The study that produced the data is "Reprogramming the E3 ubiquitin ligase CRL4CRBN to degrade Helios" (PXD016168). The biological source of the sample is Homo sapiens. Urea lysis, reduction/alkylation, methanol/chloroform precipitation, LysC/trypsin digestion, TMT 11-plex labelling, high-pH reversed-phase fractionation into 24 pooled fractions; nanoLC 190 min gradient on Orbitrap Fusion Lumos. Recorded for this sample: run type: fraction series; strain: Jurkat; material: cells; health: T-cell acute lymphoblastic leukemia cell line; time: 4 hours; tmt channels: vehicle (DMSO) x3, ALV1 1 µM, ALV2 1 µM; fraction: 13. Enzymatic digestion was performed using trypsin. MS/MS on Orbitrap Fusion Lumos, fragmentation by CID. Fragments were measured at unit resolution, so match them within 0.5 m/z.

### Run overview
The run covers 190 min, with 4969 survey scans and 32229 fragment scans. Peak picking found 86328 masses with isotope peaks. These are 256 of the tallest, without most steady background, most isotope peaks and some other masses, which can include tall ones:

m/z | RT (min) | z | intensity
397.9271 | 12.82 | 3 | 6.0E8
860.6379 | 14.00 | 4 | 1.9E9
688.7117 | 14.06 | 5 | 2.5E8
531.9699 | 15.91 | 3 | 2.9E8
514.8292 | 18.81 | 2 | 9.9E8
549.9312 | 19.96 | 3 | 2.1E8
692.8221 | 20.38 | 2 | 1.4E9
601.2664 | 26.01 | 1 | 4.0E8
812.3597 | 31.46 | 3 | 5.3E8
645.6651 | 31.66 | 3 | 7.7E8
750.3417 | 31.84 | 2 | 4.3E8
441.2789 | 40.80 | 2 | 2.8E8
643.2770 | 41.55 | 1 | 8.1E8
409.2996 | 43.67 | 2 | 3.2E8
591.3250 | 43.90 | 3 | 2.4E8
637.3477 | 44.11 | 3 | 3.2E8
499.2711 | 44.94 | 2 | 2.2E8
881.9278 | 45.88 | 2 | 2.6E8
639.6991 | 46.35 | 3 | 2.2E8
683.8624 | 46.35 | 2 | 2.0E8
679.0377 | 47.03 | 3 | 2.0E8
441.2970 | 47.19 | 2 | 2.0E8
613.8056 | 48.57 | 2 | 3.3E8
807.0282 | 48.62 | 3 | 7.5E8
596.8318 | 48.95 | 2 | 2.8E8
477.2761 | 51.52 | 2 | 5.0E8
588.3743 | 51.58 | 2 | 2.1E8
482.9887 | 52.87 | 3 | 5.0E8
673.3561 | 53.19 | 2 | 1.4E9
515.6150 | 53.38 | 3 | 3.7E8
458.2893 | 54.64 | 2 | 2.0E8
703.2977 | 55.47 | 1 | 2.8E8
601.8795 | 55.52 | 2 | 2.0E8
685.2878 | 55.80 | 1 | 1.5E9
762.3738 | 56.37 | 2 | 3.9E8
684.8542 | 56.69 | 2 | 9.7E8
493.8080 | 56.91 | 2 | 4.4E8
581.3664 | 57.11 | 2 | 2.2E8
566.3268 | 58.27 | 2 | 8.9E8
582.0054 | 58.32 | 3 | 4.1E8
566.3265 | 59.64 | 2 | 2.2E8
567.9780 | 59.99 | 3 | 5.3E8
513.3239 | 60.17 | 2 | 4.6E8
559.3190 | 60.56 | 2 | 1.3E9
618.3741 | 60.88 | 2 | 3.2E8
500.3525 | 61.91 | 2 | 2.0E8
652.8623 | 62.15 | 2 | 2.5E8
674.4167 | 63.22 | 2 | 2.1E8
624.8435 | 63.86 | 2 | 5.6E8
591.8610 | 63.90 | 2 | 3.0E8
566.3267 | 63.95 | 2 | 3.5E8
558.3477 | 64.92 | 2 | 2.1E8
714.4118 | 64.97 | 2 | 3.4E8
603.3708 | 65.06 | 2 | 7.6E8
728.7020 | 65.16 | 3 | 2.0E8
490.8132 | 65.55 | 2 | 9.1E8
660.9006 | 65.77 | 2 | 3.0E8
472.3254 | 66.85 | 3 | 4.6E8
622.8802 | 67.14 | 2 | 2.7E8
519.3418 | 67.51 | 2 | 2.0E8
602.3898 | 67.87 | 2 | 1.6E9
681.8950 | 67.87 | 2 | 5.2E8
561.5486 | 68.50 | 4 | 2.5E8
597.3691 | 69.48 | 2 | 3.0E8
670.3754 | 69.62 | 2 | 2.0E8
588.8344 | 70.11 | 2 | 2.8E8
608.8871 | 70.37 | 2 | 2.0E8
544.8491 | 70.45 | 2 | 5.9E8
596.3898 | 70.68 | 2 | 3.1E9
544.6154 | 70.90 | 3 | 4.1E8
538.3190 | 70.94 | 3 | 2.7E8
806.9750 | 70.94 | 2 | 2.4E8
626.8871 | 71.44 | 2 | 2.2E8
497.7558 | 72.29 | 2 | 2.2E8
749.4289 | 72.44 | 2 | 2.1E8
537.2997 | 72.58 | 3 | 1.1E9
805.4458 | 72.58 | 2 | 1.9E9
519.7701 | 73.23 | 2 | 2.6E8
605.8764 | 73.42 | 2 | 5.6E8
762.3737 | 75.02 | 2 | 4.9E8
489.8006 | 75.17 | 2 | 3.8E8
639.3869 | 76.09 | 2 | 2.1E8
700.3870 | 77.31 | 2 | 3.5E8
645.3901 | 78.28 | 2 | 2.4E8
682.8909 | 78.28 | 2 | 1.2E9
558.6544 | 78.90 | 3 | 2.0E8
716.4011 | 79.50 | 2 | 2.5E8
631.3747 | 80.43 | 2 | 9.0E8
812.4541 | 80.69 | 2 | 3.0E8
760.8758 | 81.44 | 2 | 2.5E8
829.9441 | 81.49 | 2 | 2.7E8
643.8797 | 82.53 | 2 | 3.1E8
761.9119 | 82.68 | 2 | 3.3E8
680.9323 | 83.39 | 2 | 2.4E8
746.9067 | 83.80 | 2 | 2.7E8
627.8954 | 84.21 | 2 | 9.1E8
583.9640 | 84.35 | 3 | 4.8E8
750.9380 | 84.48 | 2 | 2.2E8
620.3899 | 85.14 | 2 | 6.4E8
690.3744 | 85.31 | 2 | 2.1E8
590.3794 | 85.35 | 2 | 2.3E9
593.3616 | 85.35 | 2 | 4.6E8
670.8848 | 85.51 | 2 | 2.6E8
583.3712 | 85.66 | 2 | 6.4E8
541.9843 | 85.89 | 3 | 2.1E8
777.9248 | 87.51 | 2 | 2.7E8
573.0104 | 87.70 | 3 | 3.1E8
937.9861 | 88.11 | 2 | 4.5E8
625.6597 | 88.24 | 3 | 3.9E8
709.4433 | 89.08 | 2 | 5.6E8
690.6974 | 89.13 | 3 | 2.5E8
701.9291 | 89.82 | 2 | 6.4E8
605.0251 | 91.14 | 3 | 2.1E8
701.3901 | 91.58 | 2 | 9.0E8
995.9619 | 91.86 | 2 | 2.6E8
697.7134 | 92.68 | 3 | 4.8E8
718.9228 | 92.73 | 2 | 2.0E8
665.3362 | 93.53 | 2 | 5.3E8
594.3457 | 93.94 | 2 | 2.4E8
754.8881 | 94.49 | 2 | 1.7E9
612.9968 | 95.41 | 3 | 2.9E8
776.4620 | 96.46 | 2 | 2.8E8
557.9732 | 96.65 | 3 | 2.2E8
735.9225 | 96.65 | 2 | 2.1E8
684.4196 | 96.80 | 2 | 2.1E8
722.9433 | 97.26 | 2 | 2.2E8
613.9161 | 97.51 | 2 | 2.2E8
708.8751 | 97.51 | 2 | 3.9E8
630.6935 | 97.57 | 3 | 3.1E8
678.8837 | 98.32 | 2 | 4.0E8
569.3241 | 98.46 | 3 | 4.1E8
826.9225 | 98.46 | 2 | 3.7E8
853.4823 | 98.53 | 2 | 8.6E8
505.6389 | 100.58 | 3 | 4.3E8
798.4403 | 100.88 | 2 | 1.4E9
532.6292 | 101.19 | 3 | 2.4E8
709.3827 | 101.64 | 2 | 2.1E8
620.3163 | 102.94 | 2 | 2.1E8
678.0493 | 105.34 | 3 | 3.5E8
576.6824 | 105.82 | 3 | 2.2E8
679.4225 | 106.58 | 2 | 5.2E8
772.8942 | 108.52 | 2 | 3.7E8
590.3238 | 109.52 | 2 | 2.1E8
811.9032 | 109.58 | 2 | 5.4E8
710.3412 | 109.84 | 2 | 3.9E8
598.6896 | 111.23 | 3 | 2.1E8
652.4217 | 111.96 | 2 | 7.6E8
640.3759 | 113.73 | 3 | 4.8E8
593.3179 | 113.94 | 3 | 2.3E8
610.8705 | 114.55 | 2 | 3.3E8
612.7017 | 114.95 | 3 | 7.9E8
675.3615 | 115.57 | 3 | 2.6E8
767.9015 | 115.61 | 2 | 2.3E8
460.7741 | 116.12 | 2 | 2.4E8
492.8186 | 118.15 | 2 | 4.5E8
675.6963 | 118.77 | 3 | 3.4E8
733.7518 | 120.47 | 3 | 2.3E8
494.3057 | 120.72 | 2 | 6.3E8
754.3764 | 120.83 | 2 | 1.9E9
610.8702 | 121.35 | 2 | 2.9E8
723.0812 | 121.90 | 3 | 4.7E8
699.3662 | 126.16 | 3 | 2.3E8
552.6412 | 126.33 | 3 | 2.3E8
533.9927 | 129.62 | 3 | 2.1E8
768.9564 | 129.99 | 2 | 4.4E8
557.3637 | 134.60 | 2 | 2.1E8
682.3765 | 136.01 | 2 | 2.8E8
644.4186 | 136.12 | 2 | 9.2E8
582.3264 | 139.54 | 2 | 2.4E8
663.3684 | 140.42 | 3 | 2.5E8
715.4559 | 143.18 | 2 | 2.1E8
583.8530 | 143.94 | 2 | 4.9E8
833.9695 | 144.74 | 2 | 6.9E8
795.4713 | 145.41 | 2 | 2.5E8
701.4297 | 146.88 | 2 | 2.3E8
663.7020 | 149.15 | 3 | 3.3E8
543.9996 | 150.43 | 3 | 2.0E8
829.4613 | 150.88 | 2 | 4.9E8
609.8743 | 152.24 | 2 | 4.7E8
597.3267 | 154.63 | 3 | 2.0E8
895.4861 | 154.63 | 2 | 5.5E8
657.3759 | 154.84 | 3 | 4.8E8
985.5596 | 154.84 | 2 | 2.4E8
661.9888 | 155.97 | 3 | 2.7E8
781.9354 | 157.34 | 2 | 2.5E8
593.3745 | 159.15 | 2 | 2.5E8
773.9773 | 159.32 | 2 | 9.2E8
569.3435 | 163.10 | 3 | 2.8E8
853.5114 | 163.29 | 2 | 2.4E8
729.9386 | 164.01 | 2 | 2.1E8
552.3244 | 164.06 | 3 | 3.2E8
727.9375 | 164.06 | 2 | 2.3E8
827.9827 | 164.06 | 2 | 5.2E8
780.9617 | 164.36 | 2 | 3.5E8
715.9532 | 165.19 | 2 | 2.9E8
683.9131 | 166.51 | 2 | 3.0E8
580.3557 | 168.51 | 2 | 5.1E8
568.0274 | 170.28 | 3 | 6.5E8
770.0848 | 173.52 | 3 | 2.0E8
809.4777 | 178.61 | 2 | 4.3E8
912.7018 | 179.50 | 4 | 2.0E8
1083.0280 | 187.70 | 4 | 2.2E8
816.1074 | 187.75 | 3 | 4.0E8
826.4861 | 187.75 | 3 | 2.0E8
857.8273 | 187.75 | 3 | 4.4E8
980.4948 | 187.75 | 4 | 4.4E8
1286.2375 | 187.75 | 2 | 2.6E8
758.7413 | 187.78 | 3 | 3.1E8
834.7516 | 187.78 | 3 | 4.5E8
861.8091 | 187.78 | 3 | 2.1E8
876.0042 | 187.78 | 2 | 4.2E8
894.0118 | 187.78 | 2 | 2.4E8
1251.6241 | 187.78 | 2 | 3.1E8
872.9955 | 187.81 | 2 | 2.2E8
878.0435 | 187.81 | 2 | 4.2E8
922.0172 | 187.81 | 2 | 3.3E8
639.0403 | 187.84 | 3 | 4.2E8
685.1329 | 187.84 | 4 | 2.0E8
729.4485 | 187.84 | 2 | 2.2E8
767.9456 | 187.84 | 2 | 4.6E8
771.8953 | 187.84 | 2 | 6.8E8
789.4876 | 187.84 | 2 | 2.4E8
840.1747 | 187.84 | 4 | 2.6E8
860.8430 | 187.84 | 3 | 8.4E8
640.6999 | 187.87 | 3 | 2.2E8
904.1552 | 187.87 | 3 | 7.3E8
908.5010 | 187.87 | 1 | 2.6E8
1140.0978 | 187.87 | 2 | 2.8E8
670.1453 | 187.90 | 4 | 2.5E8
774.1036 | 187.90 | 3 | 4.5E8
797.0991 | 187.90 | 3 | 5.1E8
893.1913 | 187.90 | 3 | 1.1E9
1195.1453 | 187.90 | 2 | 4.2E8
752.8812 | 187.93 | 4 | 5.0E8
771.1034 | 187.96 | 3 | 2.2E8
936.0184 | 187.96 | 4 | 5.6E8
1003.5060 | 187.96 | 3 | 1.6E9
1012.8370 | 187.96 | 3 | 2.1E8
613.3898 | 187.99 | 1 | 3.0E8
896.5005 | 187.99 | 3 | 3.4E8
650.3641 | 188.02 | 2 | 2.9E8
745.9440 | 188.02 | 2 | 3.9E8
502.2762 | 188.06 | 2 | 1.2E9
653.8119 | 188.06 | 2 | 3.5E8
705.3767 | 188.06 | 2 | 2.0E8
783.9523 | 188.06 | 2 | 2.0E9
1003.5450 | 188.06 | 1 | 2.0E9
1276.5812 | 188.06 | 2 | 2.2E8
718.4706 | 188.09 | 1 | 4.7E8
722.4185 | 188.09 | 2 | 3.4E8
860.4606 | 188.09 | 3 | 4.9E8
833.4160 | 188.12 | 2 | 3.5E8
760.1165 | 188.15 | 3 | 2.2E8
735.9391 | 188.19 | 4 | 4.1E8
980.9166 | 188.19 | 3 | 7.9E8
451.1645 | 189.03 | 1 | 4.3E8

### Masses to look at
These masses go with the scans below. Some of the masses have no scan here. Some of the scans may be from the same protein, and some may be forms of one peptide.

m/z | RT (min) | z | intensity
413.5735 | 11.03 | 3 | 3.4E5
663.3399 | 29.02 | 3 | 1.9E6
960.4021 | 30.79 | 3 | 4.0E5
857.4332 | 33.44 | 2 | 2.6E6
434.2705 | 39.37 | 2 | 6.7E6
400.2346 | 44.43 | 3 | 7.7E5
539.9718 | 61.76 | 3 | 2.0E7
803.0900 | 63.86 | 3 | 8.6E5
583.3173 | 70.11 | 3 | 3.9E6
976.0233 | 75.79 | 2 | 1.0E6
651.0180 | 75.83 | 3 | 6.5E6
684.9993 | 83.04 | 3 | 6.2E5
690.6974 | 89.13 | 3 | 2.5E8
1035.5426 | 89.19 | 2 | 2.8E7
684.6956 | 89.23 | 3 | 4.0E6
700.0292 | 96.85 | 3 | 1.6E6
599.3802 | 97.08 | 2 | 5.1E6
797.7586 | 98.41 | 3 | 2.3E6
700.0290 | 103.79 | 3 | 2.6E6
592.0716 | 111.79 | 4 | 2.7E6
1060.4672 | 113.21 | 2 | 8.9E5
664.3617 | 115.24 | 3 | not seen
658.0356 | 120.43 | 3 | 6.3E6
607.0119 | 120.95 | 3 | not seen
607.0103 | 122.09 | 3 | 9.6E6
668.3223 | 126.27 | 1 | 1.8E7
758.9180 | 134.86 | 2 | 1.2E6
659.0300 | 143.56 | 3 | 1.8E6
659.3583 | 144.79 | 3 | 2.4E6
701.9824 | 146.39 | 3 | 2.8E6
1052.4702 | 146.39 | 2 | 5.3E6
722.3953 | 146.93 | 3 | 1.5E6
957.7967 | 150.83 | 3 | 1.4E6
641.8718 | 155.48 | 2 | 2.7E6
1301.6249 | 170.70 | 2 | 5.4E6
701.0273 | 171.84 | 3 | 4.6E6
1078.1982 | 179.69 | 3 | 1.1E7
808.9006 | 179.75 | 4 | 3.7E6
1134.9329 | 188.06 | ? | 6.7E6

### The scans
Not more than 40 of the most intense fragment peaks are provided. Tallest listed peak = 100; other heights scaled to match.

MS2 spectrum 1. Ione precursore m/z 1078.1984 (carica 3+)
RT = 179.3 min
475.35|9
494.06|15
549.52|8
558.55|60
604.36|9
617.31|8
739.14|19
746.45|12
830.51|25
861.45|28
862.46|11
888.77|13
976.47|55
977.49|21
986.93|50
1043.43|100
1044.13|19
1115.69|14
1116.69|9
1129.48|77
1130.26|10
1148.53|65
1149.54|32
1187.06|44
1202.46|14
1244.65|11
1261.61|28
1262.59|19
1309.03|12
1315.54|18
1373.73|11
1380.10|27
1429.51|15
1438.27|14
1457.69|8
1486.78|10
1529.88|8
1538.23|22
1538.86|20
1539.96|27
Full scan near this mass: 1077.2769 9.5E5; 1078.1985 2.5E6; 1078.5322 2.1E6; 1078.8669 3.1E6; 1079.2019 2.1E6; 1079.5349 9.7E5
Rank 1: (tmt)-EEEEDDGDLPVVAEFVDERPEEVK(tmt) - very high
Fragment assignments:
475.35,y(2)
494.06,y(6)++
558.55,y(7)++
604.36,y(3)
617.31,b(3)
739.14,y(10)++
746.45,b(4)
830.51,y(5)
861.45,b(5)
862.46,b(5) isotope
888.77,y(13)++
976.47,b(6)
977.49,b(6) isotope
986.93,y(15)++
1043.43,y(16)++
1115.69,y(7)
1116.69,y(7) isotope
1129.48,y(18)++
1148.53,b(8)
1149.54,b(8) isotope
1187.06,y(19)++
1202.46,b(19)++
1261.61,b(9)
1262.59,b(9) isotope
1309.03,y(21)++
1315.54,b(21)++
1380.10,b(22)++
1429.51,b(23)++
1457.69,b(11)

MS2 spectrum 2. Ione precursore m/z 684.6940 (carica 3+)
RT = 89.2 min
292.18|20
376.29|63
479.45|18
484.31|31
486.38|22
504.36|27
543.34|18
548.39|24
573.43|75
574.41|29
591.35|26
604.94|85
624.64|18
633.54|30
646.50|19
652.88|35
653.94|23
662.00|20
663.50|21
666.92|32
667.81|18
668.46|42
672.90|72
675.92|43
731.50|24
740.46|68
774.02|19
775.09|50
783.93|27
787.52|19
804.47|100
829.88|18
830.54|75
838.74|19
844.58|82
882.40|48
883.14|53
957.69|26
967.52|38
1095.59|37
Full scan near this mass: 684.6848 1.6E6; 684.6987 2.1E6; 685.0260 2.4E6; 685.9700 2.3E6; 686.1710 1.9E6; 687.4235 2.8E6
Rank 1: (tmt)-SGDSEVYQLGDVS(-h2o)QK(tmt) - moderate; (tmt)-SGDSEVYQLGD(-h2o)VSQK(tmt) - very low
Positional isomers that this scan does not fully resolve.
Fragment assignments for the leading candidate:
376.29,y(1)
479.45,y(7)++
484.31,b(7)++
486.38,y(2)-H2O
504.36,y(2)
543.34,y(8)++
548.39,b(8)++ or a(4)
573.43,y(3)
574.41,y(3) isotope
604.94,b(9)++
624.64,b(10)-H2O++ or y(9)++
633.54,b(10)++
731.50,b(12)-H2O++
740.46,b(12)++
775.09,b(13)++
787.52,y(5)
804.47,b(6)
829.88,b(14)-H2O++
844.58,y(6)
957.69,y(7)
967.52,b(7)
1095.59,b(8)

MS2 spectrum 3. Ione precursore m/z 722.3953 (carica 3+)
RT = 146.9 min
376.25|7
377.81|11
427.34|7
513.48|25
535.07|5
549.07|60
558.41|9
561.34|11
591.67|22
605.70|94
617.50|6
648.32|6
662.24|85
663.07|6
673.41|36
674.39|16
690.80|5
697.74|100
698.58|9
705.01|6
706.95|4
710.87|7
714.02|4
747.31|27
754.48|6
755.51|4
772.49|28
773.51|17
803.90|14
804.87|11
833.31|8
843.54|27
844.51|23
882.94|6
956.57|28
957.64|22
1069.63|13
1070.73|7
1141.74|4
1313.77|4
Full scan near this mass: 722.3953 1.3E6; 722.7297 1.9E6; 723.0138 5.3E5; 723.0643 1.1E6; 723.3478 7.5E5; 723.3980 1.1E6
Rank 1: (tmt)-C(cam)GGLHVGDAILAVN(deam)GVNLR - moderate; (tmt)-C(cam)GGLHVGDAILAVNGVN(deam)LR - very low
Positional isomers that this scan does not fully resolve.
Fragment assignments for the leading candidate:
377.81,b(5)++
427.34,b(6)++
513.48,b(8)++
549.07,b(9)++
558.41,y(5)
605.70,b(10)++
617.50,b(4)
662.24,b(11)++
673.41,y(6)
674.39,y(6) isotope
697.74,b(12)++
747.31,b(13)++
772.49,y(7)
773.51,y(7) isotope
833.31,b(15)++
843.54,y(8)
956.57,y(9)
957.64,y(9) isotope
1069.63,y(10)
1070.73,y(10) isotope

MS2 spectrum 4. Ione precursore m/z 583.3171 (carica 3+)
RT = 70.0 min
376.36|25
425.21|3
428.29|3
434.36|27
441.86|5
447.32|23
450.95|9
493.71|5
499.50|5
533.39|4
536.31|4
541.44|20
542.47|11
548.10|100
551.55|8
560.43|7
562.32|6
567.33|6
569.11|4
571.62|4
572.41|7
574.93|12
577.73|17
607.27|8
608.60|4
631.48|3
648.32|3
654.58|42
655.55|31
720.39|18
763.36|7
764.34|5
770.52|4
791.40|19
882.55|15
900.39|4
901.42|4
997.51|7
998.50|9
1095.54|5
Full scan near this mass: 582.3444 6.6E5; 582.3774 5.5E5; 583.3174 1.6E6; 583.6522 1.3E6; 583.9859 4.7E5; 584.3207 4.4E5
Rank 1: (tmt)-VVIIPPHDDC(cam)TPR - very high
Fragment assignments:
376.36,b(5)++
428.29,b(2)
450.95,y(7)++
499.50,y(8)++
533.39,y(4)
541.44,b(3)
548.10,y(9)++
577.73,parent-H2O+++
608.60,b(9)++
648.32,y(5)
654.58,b(4)
763.36,y(6)
900.39,y(7)
997.51,y(8)

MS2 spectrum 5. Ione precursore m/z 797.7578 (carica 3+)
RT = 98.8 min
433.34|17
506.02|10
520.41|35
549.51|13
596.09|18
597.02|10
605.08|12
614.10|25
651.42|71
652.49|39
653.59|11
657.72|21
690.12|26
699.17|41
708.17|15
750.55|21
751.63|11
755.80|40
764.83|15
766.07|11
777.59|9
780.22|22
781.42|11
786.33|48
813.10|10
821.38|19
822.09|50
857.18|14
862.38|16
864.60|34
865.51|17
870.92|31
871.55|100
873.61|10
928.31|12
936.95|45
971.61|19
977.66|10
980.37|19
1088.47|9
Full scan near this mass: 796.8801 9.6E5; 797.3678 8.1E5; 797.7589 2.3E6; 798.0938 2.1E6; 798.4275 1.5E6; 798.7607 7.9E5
Rank 1: (tmt)-ISVTNEHSESTLNVMSGK(tmt) - very high
Fragment assignments:
433.34,y(2)
506.02,b(7)++
520.41,y(3)
549.51,b(8)++
605.08,b(9)-H2O++
614.10,b(9)++
651.42,y(4)
652.49,y(4) isotope
657.72,b(10)++
708.17,b(11)++
750.55,y(5)
751.63,y(5) isotope
821.38,b(13)++
864.60,y(6)
865.51,y(6) isotope
870.92,b(14)++
873.61,b(6)
936.95,b(15)++
977.66,y(7)
980.37,b(16)++

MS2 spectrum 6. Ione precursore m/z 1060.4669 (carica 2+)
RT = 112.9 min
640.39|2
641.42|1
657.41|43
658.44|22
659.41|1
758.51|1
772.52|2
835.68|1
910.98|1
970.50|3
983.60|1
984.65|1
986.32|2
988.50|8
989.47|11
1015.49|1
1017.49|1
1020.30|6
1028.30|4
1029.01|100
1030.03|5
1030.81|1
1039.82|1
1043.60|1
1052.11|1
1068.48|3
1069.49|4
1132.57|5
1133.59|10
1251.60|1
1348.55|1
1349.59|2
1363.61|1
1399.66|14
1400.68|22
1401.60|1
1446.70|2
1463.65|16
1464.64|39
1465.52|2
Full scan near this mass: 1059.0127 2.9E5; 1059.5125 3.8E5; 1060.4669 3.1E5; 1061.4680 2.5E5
Rank 1: (tmt)-GEM(ox)C(cam)FFDSEDPANSLR - high
Fragment assignments:
640.39,y(6)-NH3
641.42,y(6)-NH3 isotope
657.41,y(6)
658.44,y(6) isotope
772.52,y(7)
970.50,y(9)-H2O
988.50,y(9)
989.47,a(6)
1132.57,b(7)
1463.65,b(10)

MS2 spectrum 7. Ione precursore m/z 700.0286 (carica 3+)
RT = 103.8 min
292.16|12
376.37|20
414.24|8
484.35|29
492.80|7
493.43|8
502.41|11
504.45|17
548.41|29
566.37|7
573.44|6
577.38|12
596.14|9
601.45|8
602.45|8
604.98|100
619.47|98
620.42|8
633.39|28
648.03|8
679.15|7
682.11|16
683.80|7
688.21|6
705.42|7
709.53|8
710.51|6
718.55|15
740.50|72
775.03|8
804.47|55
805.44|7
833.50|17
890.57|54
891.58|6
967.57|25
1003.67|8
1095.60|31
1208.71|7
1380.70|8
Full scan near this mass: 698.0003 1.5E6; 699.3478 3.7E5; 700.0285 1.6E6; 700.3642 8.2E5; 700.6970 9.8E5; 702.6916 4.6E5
Rank 1: (tmt)-SGDSEVYQLGDVS(fo)QK(tmt) - high
Fragment assignments:
376.37,y(1)
484.35,b(7)++
493.43,y(7)-H2O++
502.41,y(7)++
504.45,y(2)
548.41,b(8)++ or a(4)
566.37,y(8)++
596.14,b(9)-H2O++
601.45,y(3)-H2O
604.98,b(9)++
619.47,y(3)
620.42,y(3) isotope
633.39,b(10)++
648.03,y(9)++
682.11,b(11)-H2O++
705.42,b(5)
718.55,y(4)
740.50,b(12)++
804.47,b(6)
833.50,y(5)
890.57,y(6)
967.57,b(7)
1003.67,y(7)
1095.60,b(8)
1208.71,b(9)
1380.70,b(11)

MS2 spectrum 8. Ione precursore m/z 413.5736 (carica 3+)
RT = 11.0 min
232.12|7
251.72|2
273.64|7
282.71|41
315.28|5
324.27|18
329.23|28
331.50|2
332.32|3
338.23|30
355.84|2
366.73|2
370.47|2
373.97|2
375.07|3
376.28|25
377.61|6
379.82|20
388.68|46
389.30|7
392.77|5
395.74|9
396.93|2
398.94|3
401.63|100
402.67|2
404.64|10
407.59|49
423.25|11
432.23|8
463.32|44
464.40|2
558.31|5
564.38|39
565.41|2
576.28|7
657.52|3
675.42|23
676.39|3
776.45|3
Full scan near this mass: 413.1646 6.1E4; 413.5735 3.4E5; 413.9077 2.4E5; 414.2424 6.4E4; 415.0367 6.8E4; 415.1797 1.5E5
Rank 1: HHLSTVTSK(tmt) - moderate; (tmt)-MNTVTSK(tmt) - very low
More than one peptide fits the precursor and some of the fragments.
Fragment assignments for the leading candidate:
232.12,y(2)++
282.71,y(3)++
329.23,b(6)-H2O++
332.32,y(4)++
338.23,b(6)++
376.28,y(1)
379.82,b(7)-H2O++
388.68,b(7)++
407.59,parent-H2O+++
423.25,b(8)-H2O++
432.23,b(8)++
463.32,y(2)
464.40,y(2) isotope
558.31,b(5)-H2O
564.38,y(3)
565.41,y(3) isotope
576.28,b(5)
675.42,b(6)
676.39,b(6) isotope
776.45,b(7)

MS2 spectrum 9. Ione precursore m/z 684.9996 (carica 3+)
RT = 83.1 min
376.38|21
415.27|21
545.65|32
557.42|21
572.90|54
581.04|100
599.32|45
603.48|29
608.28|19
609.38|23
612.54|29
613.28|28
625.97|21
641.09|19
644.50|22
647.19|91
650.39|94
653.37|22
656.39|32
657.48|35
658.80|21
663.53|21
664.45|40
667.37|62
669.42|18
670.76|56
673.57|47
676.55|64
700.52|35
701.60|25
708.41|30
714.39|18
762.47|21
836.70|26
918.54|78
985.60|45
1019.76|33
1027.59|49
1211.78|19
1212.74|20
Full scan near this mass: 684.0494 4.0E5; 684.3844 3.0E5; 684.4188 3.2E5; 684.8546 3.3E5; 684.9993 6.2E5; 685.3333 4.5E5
Rank 1: (tmt)-GQPGNAYDGAGQPSAAYLS - low
Fragment assignments:
415.27,b(2)
545.65,b(9)++
581.04,b(10)++
609.38,b(11)++
664.45,b(12)-H2O++
673.57,b(12)++
708.41,y(7)
836.70,b(16)++

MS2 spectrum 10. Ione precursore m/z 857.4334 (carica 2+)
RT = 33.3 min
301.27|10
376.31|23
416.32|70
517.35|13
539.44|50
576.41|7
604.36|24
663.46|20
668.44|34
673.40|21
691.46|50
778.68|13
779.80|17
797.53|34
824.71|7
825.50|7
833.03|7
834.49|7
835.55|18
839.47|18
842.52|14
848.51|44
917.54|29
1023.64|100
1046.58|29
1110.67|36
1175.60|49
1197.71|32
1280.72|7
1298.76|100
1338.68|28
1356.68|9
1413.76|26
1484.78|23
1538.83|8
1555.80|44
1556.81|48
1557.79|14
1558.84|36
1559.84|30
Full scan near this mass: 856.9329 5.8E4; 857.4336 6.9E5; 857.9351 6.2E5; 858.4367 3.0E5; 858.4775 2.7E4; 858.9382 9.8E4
Rank 1: (tmt)-ADTSSPEEEYK(tmt) - very high
Fragment assignments:
301.27,b(1)
376.31,y(1)
416.32,b(2)
517.35,b(3)
539.44,y(2)
576.41,a(4)
604.36,b(4)
663.46,a(5)
668.44,y(3)
673.40,b(5)-H2O
691.46,b(5)
797.53,y(4)
848.51,parent-H2O++
917.54,b(7)
1023.64,y(6)
1046.58,b(8)
1110.67,y(7)
1175.60,b(9)
1197.71,y(8)
1280.72,y(9)-H2O
1298.76,y(9)
1338.68,b(10)
1413.76,y(10)

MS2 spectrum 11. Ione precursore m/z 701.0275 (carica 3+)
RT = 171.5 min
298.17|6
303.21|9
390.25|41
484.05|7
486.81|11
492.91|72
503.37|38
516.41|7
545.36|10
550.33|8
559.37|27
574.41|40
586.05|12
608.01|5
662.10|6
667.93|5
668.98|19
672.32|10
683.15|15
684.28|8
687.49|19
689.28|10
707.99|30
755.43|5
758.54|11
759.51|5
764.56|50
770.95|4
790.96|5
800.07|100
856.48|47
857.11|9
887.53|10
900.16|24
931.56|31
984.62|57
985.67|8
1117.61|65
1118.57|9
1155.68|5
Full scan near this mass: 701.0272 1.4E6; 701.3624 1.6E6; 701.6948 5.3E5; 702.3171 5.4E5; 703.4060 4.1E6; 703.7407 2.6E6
Rank 1: (tmt)-QGTWGGDWPEALAISQR - very high
Fragment assignments:
303.21,y(2)
390.25,y(3)
484.05,y(9)-H2O++
492.91,y(9)++
503.37,y(4)
516.41,b(3)
550.33,b(8)-H2O++
559.37,b(8)++
574.41,y(5)
586.05,y(10)++
608.01,b(9)++
672.32,b(10)++ or y(12)++
687.49,y(6)
707.99,b(11)++
755.43,b(12)-H2O++
758.54,y(7)
759.51,b(5)
764.56,b(12)++
790.96,b(13)-H2O++
800.07,b(13)++
856.48,b(14)++
887.53,y(8)
900.16,b(15)++
931.56,b(7)
984.62,y(9)
985.67,y(9) isotope
1117.61,b(8)
1118.57,b(8) isotope

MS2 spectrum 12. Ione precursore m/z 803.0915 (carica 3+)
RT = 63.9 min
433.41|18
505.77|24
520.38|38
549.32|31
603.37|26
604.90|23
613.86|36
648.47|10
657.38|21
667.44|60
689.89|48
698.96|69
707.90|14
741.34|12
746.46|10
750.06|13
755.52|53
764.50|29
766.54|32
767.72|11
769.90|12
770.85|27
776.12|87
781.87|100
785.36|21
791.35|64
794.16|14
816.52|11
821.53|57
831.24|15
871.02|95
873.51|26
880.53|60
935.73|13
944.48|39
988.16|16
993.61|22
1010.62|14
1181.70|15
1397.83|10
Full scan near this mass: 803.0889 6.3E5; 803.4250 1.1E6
Relative to scan 5, the neutral mass is about 16.00 Da heavier. The peaks in common include scan 5's b(8)++, b(9)++, b(10)++, b(11)++, b(13)++, b(14)++, y(2) and y(3). Moved by the same mass, divided by the ion's charge: that scan's b(15)++ to 944.48, b(16)++ to 988.16, y(4) to 667.44, y(5) to 766.54, y(6) to 880.53.
Rank 1: (tmt)-ISVTNEHSESTLNVM(ox)SGK(tmt) - very high
Fragment assignments:
433.41,y(2)
505.77,b(7)++
520.38,y(3)
549.32,b(8)++
604.90,b(9)-H2O++
613.86,b(9)++
648.47,b(10)-H2O++
657.38,b(10)++
667.44,y(4)
707.90,b(11)++
755.52,b(12)-H2O++
764.50,b(12)++
766.54,y(5)
767.72,y(5) isotope
821.53,b(13)++
871.02,b(14)++
873.51,b(6)
880.53,y(6)
935.73,b(15)-H2O++
944.48,b(15)++
988.16,b(16)++
993.61,y(7)
1010.62,b(7)
1181.70,y(9)
1397.83,y(11)

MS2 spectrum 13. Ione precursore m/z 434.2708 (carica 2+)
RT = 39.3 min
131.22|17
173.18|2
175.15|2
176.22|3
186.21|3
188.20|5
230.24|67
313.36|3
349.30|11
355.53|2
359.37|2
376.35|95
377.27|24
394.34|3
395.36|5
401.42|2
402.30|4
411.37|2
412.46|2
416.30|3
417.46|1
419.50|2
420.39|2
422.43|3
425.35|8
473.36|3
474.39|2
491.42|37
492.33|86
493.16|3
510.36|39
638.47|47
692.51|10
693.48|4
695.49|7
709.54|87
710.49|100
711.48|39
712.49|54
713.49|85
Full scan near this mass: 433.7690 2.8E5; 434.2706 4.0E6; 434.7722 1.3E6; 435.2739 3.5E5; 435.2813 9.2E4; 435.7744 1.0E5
Rank 1: unassigned

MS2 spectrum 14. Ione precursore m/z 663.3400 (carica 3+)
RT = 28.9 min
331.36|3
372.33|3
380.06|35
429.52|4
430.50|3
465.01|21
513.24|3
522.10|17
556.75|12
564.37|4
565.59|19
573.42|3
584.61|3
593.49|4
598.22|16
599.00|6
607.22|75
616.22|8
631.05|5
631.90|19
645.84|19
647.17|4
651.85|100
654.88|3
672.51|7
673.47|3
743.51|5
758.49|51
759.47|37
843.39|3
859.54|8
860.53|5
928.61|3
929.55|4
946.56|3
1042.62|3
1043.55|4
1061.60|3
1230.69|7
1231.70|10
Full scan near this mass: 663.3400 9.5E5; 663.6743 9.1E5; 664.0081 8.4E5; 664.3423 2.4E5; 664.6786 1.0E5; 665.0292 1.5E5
Rank 1: (tmt)-SQGAVANANSTPPPYER - very high
Fragment assignments:
331.36,y(5)++
380.06,y(6)++
465.01,b(8)++ or y(8)-H2O++
522.10,b(9)++
564.37,y(4)
565.59,b(10)++
573.42,b(4)
607.22,b(11)-H2O++
616.22,b(11)++
672.51,b(5)
673.47,b(5) isotope
743.51,b(6)
758.49,y(6)
859.54,y(7)
860.53,y(7) isotope
928.61,b(8)
929.55,y(8)-NH3
946.56,y(8)
1042.62,b(9)
1043.55,y(9)-NH3
1230.69,b(11)

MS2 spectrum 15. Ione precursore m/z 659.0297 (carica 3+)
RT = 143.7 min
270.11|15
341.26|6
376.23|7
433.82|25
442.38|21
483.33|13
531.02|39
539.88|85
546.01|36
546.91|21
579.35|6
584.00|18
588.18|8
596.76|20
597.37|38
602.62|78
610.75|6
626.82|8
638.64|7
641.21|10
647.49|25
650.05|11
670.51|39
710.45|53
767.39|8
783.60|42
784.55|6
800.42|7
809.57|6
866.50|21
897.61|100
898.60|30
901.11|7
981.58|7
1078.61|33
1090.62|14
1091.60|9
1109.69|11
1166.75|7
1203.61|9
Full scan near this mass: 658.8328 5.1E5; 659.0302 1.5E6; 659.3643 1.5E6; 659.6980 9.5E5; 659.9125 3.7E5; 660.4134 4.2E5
Rank 1: (tmt)-IVPMLNPDGVINGNHR - very high
Fragment assignments:
433.82,y(8)++
442.38,b(2)
483.33,y(4)
531.02,y(10)-H2O++
539.88,y(10)++
579.35,y(5)-H2O
584.00,b(9)++
596.76,y(11)++
597.37,y(5)
670.51,b(4)
710.45,y(6)
767.39,y(14)++
783.60,b(5)
784.55,b(5) isotope
809.57,y(7)
866.50,y(8)
897.61,b(6)
898.60,b(6) isotope
901.11,b(15)++
981.58,y(9)
1078.61,y(10)
1109.69,b(8)
1166.75,b(9)

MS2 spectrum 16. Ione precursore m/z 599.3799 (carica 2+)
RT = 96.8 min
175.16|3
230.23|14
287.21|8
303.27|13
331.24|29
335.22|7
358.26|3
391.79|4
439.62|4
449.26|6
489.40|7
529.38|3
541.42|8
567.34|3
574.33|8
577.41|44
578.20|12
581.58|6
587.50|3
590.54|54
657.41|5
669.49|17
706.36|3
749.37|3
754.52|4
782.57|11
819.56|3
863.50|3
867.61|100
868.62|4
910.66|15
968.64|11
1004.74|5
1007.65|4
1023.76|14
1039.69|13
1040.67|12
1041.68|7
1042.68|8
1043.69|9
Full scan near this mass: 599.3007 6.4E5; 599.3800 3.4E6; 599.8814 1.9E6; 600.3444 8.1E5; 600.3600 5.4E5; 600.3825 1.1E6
Rank 1: (tmt)-TPIQLQLR - very high
Fragment assignments:
175.16,y(1)
303.27,a(1)
331.24,b(1)
529.38,y(4)
541.42,b(3)
590.54,parent-H2O++
657.41,y(5)
669.49,b(4)
754.52,a(5)
782.57,b(5)
867.61,y(7)
868.62,y(7) isotope
910.66,b(6)
1023.76,b(7)

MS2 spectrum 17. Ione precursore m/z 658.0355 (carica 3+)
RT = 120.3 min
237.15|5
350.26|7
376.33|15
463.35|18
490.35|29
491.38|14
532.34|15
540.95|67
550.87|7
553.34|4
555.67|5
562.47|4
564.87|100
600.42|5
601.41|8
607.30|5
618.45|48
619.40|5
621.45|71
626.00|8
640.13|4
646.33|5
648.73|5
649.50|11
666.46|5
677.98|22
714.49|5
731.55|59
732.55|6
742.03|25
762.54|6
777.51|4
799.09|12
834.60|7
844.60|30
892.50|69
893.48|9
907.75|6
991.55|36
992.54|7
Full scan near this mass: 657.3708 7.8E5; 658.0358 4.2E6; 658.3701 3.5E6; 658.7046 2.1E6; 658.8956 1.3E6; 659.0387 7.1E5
Rank 1: (tmt)-PSSFEDVHLLQNK(tmt) - very high
Fragment assignments:
376.33,y(1)
490.35,y(2)
540.95,y(7)++
564.87,b(8)++
600.42,y(3)-H2O
601.41,y(3)-NH3
618.45,y(3)
619.40,y(3) isotope
621.45,b(9)++
677.98,b(10)++
714.49,y(4)-NH3
731.55,y(4)
732.55,y(4) isotope
742.03,b(11)++
777.51,b(5)
799.09,b(12)++
844.60,y(5)
892.50,b(6)
893.48,b(6) isotope
991.55,b(7)
992.54,b(7) isotope

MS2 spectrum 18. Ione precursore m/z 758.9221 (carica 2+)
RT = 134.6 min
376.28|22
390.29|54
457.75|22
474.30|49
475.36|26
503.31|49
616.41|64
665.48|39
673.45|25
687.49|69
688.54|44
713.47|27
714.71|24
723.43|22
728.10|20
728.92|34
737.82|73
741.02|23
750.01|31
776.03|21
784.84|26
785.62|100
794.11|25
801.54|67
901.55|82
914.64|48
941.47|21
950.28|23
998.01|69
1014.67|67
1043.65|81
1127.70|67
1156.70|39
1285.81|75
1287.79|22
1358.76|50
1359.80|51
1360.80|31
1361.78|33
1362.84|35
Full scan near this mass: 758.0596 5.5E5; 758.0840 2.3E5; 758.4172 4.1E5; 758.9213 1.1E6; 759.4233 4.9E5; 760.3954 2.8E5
Rank 1: (tmt)-C(cam)LLGQIELEGR - very high
Fragment assignments:
390.29,b(1)
474.30,y(4)
503.31,b(2)
616.41,b(3)
673.45,b(4)
750.01,parent-H2O++
801.54,b(5)
901.55,y(8)
914.64,b(6)
1014.67,y(9)
1043.65,b(7)
1127.70,y(10)
1156.70,b(8)
1285.81,b(9)

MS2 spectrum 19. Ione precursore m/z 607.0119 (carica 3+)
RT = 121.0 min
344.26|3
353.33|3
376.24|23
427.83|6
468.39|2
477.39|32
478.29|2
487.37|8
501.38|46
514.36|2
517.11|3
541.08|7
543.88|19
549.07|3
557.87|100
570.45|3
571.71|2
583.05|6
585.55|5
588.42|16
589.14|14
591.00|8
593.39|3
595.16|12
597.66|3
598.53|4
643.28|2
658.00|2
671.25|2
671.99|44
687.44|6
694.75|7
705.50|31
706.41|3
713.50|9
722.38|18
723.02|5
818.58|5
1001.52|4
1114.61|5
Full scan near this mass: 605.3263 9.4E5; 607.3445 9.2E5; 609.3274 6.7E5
Rank 1: (tmt)-HFPNEFIVETK(tmt) - very high
Fragment assignments:
353.33,y(4)++
376.24,y(1)
427.83,b(5)++
477.39,y(2)
478.29,y(2) isotope
501.38,b(6)++
514.36,b(2)
557.87,b(7)++
588.42,y(3)-H2O
593.39,b(3)-H2O
671.99,b(9)++
687.44,y(4)-H2O
705.50,y(4)
706.41,y(4) isotope
713.50,b(10)-H2O++
722.38,b(10)++
818.58,y(5)
1001.52,b(6)
1114.61,b(7)

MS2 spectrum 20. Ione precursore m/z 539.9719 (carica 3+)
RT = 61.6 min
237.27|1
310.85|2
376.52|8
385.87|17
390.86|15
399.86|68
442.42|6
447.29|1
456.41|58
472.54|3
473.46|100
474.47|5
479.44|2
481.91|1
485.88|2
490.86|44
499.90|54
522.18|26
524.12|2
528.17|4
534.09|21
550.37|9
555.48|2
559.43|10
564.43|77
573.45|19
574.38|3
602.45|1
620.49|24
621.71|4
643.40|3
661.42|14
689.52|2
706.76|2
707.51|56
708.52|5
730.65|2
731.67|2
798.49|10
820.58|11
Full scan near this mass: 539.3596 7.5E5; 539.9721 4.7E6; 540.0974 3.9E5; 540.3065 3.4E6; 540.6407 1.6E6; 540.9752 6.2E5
Rank 1: (tmt)-ESGASHLSFPK(tmt) - very high
Fragment assignments:
376.52,y(1)
390.86,b(6)-H2O++
399.86,b(6)++
456.41,b(7)++
473.46,y(2)
474.47,y(2) isotope
479.44,y(6)++
490.86,b(8)-H2O++
499.90,b(8)++
534.09,parent-H2O+++
564.43,b(9)-H2O++
573.45,b(9)++
620.49,y(3)
643.40,b(5)-H2O
661.42,b(5)
707.51,y(4)
708.52,y(4) isotope
798.49,b(6)
820.58,y(5)

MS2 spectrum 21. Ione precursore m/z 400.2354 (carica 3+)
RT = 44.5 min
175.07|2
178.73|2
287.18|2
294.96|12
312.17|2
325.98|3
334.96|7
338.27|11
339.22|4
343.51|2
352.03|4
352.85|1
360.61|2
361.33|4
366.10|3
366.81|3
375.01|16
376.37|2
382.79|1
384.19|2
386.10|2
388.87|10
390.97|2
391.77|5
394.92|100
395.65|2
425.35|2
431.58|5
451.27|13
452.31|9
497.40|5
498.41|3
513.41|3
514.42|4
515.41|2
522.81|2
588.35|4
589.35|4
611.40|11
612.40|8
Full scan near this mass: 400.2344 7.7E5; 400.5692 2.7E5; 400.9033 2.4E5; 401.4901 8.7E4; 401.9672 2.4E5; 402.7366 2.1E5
Rank 1: (tmt)-GPLNHLYR - very high
Fragment assignments:
294.96,y(4)++
338.27,y(2)
375.01,b(5)++
451.27,y(3)
497.40,b(3)
588.35,y(4)
611.40,b(4)

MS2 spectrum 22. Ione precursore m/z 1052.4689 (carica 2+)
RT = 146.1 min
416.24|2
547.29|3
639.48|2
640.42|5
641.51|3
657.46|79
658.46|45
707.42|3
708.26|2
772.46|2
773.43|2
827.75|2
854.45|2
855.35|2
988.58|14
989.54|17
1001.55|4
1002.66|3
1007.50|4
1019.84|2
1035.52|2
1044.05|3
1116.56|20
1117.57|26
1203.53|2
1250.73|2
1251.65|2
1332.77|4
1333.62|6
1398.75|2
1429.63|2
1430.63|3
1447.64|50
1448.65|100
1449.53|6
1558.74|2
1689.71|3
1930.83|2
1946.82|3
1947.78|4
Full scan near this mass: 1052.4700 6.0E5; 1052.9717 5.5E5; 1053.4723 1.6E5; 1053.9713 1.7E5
Against scan 6, the neutral mass is about 16.00 Da lighter. The peaks in common include that scan's y(6), y(7) and y(9). Shifted by that mass: scan 6's b(7) to 1116.56, b(10) to 1447.64.
Rank 1: (tmt)-GEMC(cam)FFDSEDPANSLR - very high
Fragment assignments:
416.24,b(2)
547.29,b(3)
639.48,y(6)-H2O
640.42,y(6)-NH3
641.51,y(6)-NH3 isotope
657.46,y(6)
658.46,y(6) isotope
707.42,b(4)
772.46,y(7)
854.45,b(5)
855.35,b(5) isotope
988.58,y(9)
1001.55,b(6)
1116.56,b(7)
1203.53,b(8)
1250.73,y(11)
1332.77,b(9)
1429.63,b(10)-H2O
1430.63,b(10)-NH3
1447.64,b(10)

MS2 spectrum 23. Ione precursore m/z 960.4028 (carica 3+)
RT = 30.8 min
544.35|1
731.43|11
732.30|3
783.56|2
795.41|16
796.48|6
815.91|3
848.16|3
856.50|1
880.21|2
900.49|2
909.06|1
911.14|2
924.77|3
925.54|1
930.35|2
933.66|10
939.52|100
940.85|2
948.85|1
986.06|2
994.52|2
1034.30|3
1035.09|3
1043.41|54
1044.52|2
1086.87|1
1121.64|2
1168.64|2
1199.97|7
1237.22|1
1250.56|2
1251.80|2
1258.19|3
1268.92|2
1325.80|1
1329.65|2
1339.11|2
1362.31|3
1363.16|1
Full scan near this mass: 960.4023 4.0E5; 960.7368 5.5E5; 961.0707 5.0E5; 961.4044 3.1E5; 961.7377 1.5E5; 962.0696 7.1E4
Rank 1: (tmt)-NTVC(cam)QC(cam)EEGTFREEDSPEM(ox)C(cam)R - high
Fragment assignments:
795.41,y(6)
796.48,y(6) isotope
1043.41,b(15)++
1121.64,b(7)
1199.97,b(18)++
1250.56,b(8)

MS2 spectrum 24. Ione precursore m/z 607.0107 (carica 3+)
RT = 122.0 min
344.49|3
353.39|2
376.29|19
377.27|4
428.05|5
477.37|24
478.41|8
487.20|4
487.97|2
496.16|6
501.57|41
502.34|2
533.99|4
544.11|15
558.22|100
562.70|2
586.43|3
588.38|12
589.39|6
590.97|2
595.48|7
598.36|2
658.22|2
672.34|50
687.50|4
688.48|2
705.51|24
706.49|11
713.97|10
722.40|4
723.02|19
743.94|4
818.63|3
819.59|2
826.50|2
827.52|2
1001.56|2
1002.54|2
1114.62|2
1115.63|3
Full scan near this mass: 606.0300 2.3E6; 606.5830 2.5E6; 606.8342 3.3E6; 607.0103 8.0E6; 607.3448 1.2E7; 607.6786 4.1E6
The same precursor as scan 19. Shared peaks include that scan's b(7), b(7)++, b(9)++, b(10)++, y(1), y(2), y(4) and y(5).
Rank 1: (tmt)-HFPNEFIVETK(tmt) - very high
Fragment assignments:
376.29,y(1)
377.27,y(1) isotope
428.05,b(5)++
477.37,y(2)
478.41,y(2) isotope
501.57,b(6)++
558.22,b(7)++
588.38,y(3)-H2O
598.36,b(8)-H2O++
672.34,b(9)++
687.50,y(4)-H2O
705.51,y(4)
706.49,y(4) isotope
722.40,b(10)++
818.63,y(5)
1001.56,b(6)
1002.54,b(6) isotope
1114.62,b(7)

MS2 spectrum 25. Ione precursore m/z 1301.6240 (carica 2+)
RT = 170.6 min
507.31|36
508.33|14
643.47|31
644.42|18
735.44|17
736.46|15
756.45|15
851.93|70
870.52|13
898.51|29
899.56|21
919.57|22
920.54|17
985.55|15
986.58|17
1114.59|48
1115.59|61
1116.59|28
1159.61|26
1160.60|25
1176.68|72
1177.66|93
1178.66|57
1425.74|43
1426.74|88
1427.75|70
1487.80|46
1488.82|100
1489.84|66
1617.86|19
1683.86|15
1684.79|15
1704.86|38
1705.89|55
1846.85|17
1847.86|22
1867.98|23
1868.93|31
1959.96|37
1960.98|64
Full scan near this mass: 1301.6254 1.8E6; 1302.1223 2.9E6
Rank 1: (tmt)-YNPMYSEPVDQ(deam)EYLPEELR - high
Fragment assignments:
507.31,b(2)
508.33,b(2) isotope
643.47,y(5)
735.44,b(4)
756.45,y(6)
870.52,a(5)
898.51,b(5)
899.56,b(5) isotope
919.57,y(7)
985.55,b(6)
1114.59,b(7)
1159.61,y(9)-H2O
1177.66,y(9)
1178.66,y(9) isotope
1425.74,b(10)
1488.82,y(12)
1489.84,y(12) isotope
1617.86,y(13)
1683.86,b(12)
1684.79,b(12) isotope
1704.86,y(14)
1846.85,b(13)
1847.86,b(13) isotope
1867.98,y(15)
1868.93,y(15) isotope
1959.96,b(14)

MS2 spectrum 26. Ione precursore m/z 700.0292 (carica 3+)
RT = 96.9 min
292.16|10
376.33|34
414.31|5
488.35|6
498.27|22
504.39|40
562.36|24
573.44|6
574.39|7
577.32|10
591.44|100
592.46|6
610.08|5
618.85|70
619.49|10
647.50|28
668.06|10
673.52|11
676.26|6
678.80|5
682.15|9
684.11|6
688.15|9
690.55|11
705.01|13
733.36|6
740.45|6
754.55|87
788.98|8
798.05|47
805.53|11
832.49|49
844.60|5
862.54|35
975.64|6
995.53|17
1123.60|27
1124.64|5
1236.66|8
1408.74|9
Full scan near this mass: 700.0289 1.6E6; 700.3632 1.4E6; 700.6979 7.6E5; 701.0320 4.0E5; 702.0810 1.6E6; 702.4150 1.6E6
Rank 1: (tmt)-SGDS(fo)EVYQLGDVSQK(tmt) - low; (tmt)-S(fo)GDSEVYQLGDVSQK(tmt) - low
Positional isomers that this scan does not fully resolve.
Fragment assignments for the leading candidate:
376.33,y(1)
488.35,y(7)++
498.27,b(7)++
504.39,y(2)
562.36,b(8)++
573.44,y(3)-H2O
574.39,y(3)-NH3
591.44,y(3)
592.46,y(3) isotope
610.08,b(9)-H2O++
618.85,b(9)++
647.50,b(10)++
673.52,y(4)-NH3
690.55,y(4)
705.01,b(11)++
733.36,b(5)
754.55,b(12)++
788.98,b(13)-H2O++
798.05,b(13)++
805.53,y(5)
832.49,b(6)
844.60,y(6)-H2O
862.54,y(6)
975.64,y(7)
995.53,b(7)
1123.60,b(8)
1124.64,b(8) isotope
1236.66,b(9)
1408.74,b(11)

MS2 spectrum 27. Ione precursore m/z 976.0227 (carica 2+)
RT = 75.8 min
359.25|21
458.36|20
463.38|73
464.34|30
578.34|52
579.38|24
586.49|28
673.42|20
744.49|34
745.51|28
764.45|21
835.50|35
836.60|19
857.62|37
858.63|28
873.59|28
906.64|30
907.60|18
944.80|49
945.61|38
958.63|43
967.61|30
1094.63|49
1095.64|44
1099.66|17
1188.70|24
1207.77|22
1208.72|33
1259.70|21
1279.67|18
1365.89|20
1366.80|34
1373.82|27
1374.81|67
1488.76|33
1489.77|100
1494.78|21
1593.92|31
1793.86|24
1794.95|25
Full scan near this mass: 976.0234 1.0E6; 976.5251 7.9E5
Rank 1: (tmt)-EVQSALSTAAADDSK(tmt) - very high
Fragment assignments:
359.25,b(1)
458.36,b(2)
463.38,y(2)
464.34,y(2) isotope
578.34,y(3)
579.38,y(3) isotope
586.49,b(3)
673.42,b(4)
744.49,b(5)
764.45,y(5)
835.50,y(6)
836.60,y(6) isotope
857.62,b(6)
906.64,y(7)
907.60,y(7) isotope
944.80,b(7)
1094.63,y(9)
1099.66,b(9)-NH3
1207.77,y(10)
1365.89,y(12)
1373.82,b(12)
1488.76,b(13)

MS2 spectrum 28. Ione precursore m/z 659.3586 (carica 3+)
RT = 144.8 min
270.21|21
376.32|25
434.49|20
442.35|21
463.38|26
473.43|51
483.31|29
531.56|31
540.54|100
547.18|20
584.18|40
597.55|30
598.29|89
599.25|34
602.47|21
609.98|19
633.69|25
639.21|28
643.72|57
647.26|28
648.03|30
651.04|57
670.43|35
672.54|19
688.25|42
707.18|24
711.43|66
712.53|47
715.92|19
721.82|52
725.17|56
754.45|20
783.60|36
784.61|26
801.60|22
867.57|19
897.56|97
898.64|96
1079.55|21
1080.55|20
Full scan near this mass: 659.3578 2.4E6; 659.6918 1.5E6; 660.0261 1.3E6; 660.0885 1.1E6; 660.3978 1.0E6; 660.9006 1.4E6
Against scan 15, this peptide measures about 0.99 Da heavier. The peaks in common include that scan's b(2), b(4), b(5), b(6), b(9)++ and y(4).
Rank 1: (tmt)-IVPMLNPDGVIN(deam)GNHR - very high
Fragment assignments:
270.21,b(3)++
434.49,y(8)++
442.35,b(2)
483.31,y(4)
540.54,y(10)++
584.18,b(9)++
597.55,y(11)++
598.29,y(5)
599.25,y(5) isotope
633.69,b(10)++
670.43,b(4)
711.43,y(6)
783.60,b(5)
867.57,y(8)
897.56,b(6)
1079.55,y(10)

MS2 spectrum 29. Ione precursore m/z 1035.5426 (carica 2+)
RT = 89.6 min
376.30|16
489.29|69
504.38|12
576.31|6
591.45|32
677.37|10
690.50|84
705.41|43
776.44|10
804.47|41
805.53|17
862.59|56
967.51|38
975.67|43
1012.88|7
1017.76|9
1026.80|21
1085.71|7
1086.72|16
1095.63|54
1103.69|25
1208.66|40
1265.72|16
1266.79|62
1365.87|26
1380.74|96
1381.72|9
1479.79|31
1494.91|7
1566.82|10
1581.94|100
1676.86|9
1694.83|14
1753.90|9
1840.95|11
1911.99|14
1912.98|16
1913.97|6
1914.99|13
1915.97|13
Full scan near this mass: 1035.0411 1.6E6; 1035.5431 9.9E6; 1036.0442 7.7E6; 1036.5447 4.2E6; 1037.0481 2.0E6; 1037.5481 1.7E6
Against scan 7, this peptide measures about 27.99 Da lighter. Shared peaks include that scan's b(5), b(6), b(7), b(8), b(9), b(11), y(1) and y(2). Shifted by that mass: that scan's y(3) to 591.45, y(4) to 690.50, y(5) to 805.53, y(6) to 862.59, y(7) to 975.67.
Rank 1: (tmt)-SGDSEVYQLGDVSQK(tmt) - very high
Fragment assignments:
376.30,y(1)
489.29,b(3)
504.38,y(2)
576.31,b(4)
591.45,y(3)
677.37,a(5)
690.50,y(4)
705.41,b(5)
776.44,a(6)
804.47,b(6)
805.53,y(5)
862.59,y(6)
967.51,b(7)
975.67,y(7)
1026.80,parent-H2O++
1085.71,y(8)-H2O
1086.72,y(8)-NH3
1095.63,b(8)
1103.69,y(8)
1208.66,b(9)
1265.72,b(10)
1266.79,y(9)
1365.87,y(10)
1380.74,b(11)
1381.72,b(11) isotope
1479.79,b(12)
1494.91,y(11)
1566.82,b(13)
1581.94,y(12)
1676.86,b(14)-H2O
1694.83,b(14)
1753.90,y(14)

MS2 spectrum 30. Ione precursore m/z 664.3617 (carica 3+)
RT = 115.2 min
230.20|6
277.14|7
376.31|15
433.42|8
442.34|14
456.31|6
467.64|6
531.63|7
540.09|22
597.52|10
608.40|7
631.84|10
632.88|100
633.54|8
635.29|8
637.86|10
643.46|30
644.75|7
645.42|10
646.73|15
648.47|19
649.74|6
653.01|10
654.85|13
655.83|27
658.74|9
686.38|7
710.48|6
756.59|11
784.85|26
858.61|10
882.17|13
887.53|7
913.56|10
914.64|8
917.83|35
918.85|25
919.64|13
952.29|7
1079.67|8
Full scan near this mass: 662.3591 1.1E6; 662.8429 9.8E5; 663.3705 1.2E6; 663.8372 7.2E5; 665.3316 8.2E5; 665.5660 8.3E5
Compared with scan 15, this peptide measures about 16.00 Da heavier. The peaks in common include that scan's b(2), y(6) and y(10)++. Shifted by that mass: that scan's b(4) to 686.38, b(6) to 913.56.
Rank 1: (tmt)-IVPM(ox)LNPDGVINGNHR - high
Fragment assignments:
442.34,b(2)
540.09,y(10)++
658.74,parent-H2O+++
686.38,b(4)
710.48,y(6)
913.56,b(6)

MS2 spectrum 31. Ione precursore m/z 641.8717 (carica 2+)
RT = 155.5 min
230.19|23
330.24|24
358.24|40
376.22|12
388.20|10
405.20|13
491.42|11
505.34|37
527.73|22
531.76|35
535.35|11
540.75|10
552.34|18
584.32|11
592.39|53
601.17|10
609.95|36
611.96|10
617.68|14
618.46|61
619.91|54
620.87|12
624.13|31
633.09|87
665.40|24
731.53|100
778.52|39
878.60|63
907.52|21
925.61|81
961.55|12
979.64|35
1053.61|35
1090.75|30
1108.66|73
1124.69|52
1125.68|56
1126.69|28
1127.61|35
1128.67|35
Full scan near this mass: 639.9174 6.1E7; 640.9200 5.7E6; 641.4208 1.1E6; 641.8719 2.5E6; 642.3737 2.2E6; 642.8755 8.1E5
Rank 1: (tmt)-QFLLFTER - very high
Fragment assignments:
330.24,a(1)
358.24,b(1)
388.20,y(3)-NH3
405.20,y(3)
505.34,b(2)
535.35,y(4)-NH3
552.34,y(4)
618.46,b(3)
633.09,parent-H2O++
665.40,y(5)
731.53,b(4)
778.52,y(6)
878.60,b(5)
907.52,y(7)-H2O
925.61,y(7)
961.55,b(6)-H2O
979.64,b(6)
1090.75,b(7)-H2O
1108.66,b(7)

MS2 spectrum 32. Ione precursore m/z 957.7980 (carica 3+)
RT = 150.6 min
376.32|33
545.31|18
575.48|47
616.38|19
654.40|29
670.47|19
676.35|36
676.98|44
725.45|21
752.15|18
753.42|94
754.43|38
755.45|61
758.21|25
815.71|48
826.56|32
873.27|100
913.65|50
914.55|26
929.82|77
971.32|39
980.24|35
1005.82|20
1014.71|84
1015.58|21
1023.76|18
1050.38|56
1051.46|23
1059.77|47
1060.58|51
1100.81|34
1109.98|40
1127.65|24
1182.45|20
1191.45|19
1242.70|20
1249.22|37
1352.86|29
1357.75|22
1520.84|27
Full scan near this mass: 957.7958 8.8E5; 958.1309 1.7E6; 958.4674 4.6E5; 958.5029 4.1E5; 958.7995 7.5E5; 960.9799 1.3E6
Rank 1: (tmt)-DAEAHPWLSDYDDLTSATYDK(tmt) - very high
Fragment assignments:
376.32,y(1)
545.31,b(3)
575.48,b(8)++
616.38,b(4)
654.40,y(3)
670.47,y(10)-H2O++
676.35,b(10)++
725.45,a(5)
752.15,y(11)-H2O++
753.42,b(5)
754.43,b(5) isotope
755.45,y(4)
758.21,b(11)++
815.71,b(12)++
826.56,y(5)
873.27,b(13)++
913.65,y(6)
914.55,y(6) isotope
929.82,b(14)++
980.24,b(15)++
1014.71,y(7) or b(16)-H2O++
1023.76,b(16)++
1100.81,b(18)-H2O++
1109.98,b(18)++
1127.65,y(8)
1191.45,b(19)++
1242.70,y(9)
1357.75,y(10)
1520.84,y(11)

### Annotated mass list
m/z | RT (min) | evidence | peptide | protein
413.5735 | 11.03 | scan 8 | HHLSTVTSK(tmt) (uncertain) | ZWILCH, if the peptide is right
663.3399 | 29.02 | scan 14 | (tmt)-SQGAVANANSTPPPYER | RBM14
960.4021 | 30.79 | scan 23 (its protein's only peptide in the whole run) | (tmt)-NTVC(cam)QC(cam)EEGTFREEDSPEM(ox)C(cam)R | TNFRSF10B (rests on one peptide)
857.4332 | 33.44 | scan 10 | (tmt)-ADTSSPEEEYK(tmt) | NCKAP1L
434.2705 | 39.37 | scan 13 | not assigned | -
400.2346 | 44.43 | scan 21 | (tmt)-GPLNHLYR | ZWILCH
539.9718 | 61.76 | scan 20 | (tmt)-ESGASHLSFPK(tmt) | BUD13
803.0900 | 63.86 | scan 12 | (tmt)-ISVTNEHSESTLNVM(ox)SGK(tmt) | PI4KA
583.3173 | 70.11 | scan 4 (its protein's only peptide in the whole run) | (tmt)-VVIIPPHDDC(cam)TPR | SIPA1L1 (rests on one peptide)
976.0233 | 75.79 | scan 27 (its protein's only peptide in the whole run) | (tmt)-EVQSALSTAAADDSK(tmt) | CDYL (rests on one peptide)
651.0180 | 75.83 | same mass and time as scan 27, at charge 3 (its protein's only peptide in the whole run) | (tmt)-EVQSALSTAAADDSK(tmt) | CDYL (rests on one peptide)
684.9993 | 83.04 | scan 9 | (tmt)-GQPGNAYDGAGQPSAAYLS (uncertain) | RBM14, if the peptide is right
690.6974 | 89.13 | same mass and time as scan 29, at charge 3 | (tmt)-SGDSEVYQLGDVSQK(tmt) | SSBP1
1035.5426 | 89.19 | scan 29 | (tmt)-SGDSEVYQLGDVSQK(tmt) | SSBP1
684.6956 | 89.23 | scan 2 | (tmt)-SGDSEVYQLGDVS(-h2o)QK(tmt) (site uncertain) | SSBP1
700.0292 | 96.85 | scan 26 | (tmt)-SGDS(fo)EVYQLGDVSQK(tmt) (site uncertain) | SSBP1
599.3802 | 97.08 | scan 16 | (tmt)-TPIQLQLR | AGGF1
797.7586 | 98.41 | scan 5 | (tmt)-ISVTNEHSESTLNVMSGK(tmt) | PI4KA
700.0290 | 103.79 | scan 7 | (tmt)-SGDSEVYQLGDVS(fo)QK(tmt) | SSBP1
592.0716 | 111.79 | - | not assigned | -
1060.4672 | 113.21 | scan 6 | (tmt)-GEM(ox)C(cam)FFDSEDPANSLR | ITM2A
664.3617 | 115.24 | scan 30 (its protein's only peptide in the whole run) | (tmt)-IVPM(ox)LNPDGVINGNHR | AGTPBP1 (rests on one peptide)
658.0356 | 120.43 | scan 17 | (tmt)-PSSFEDVHLLQNK(tmt) | AGGF1
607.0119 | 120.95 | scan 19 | (tmt)-HFPNEFIVETK(tmt) | ITM2A
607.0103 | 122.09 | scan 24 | (tmt)-HFPNEFIVETK(tmt) | ITM2A
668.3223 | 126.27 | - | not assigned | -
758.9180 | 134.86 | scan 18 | (tmt)-C(cam)LLGQIELEGR | POLR1A
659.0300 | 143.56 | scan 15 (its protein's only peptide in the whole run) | (tmt)-IVPMLNPDGVINGNHR | AGTPBP1 (rests on one peptide)
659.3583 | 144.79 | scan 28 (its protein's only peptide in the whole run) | (tmt)-IVPMLNPDGVIN(deam)GNHR | AGTPBP1 (rests on one peptide)
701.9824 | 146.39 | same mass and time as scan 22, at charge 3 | (tmt)-GEMC(cam)FFDSEDPANSLR | ITM2A
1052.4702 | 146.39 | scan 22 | (tmt)-GEMC(cam)FFDSEDPANSLR | ITM2A
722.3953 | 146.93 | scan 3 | (tmt)-C(cam)GGLHVGDAILAVN(deam)GVNLR (site uncertain) | GOPC
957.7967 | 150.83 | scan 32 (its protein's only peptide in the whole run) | (tmt)-DAEAHPWLSDYDDLTSATYDK(tmt) | PEX5 (rests on one peptide)
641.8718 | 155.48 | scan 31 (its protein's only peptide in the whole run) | (tmt)-QFLLFTER | UTP25 (rests on one peptide)
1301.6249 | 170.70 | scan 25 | (tmt)-YNPMYSEPVDQ(deam)EYLPEELR | WRNIP1
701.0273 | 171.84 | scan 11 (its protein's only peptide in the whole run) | (tmt)-QGTWGGDWPEALAISQR | FCGRT (rests on one peptide)
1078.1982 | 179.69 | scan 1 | (tmt)-EEEEDDGDLPVVAEFVDERPEEVK(tmt) | BUD13
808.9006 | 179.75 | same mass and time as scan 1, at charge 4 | (tmt)-EEEEDDGDLPVVAEFVDERPEEVK(tmt) | BUD13
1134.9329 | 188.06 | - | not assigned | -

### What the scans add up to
- Scans 1 and 20: 2 peptides of BUD13 homolog (BUD13, Q9BRD0). These scans cover residues 69-92 and 304-314 of its 619 residues.
- Scans 6, 19, 22 and 24: 2 peptides of Integral membrane protein 2A (ITM2A, O43736). These scans cover residues 87-102 and 249-259 of its 263 residues.
- Scans 16 and 17: 2 peptides of Angiogenic factor with G patch and FHA domains 1 (AGGF1, Q8N302). These scans cover residues 647-654 and 665-677 of its 714 residues.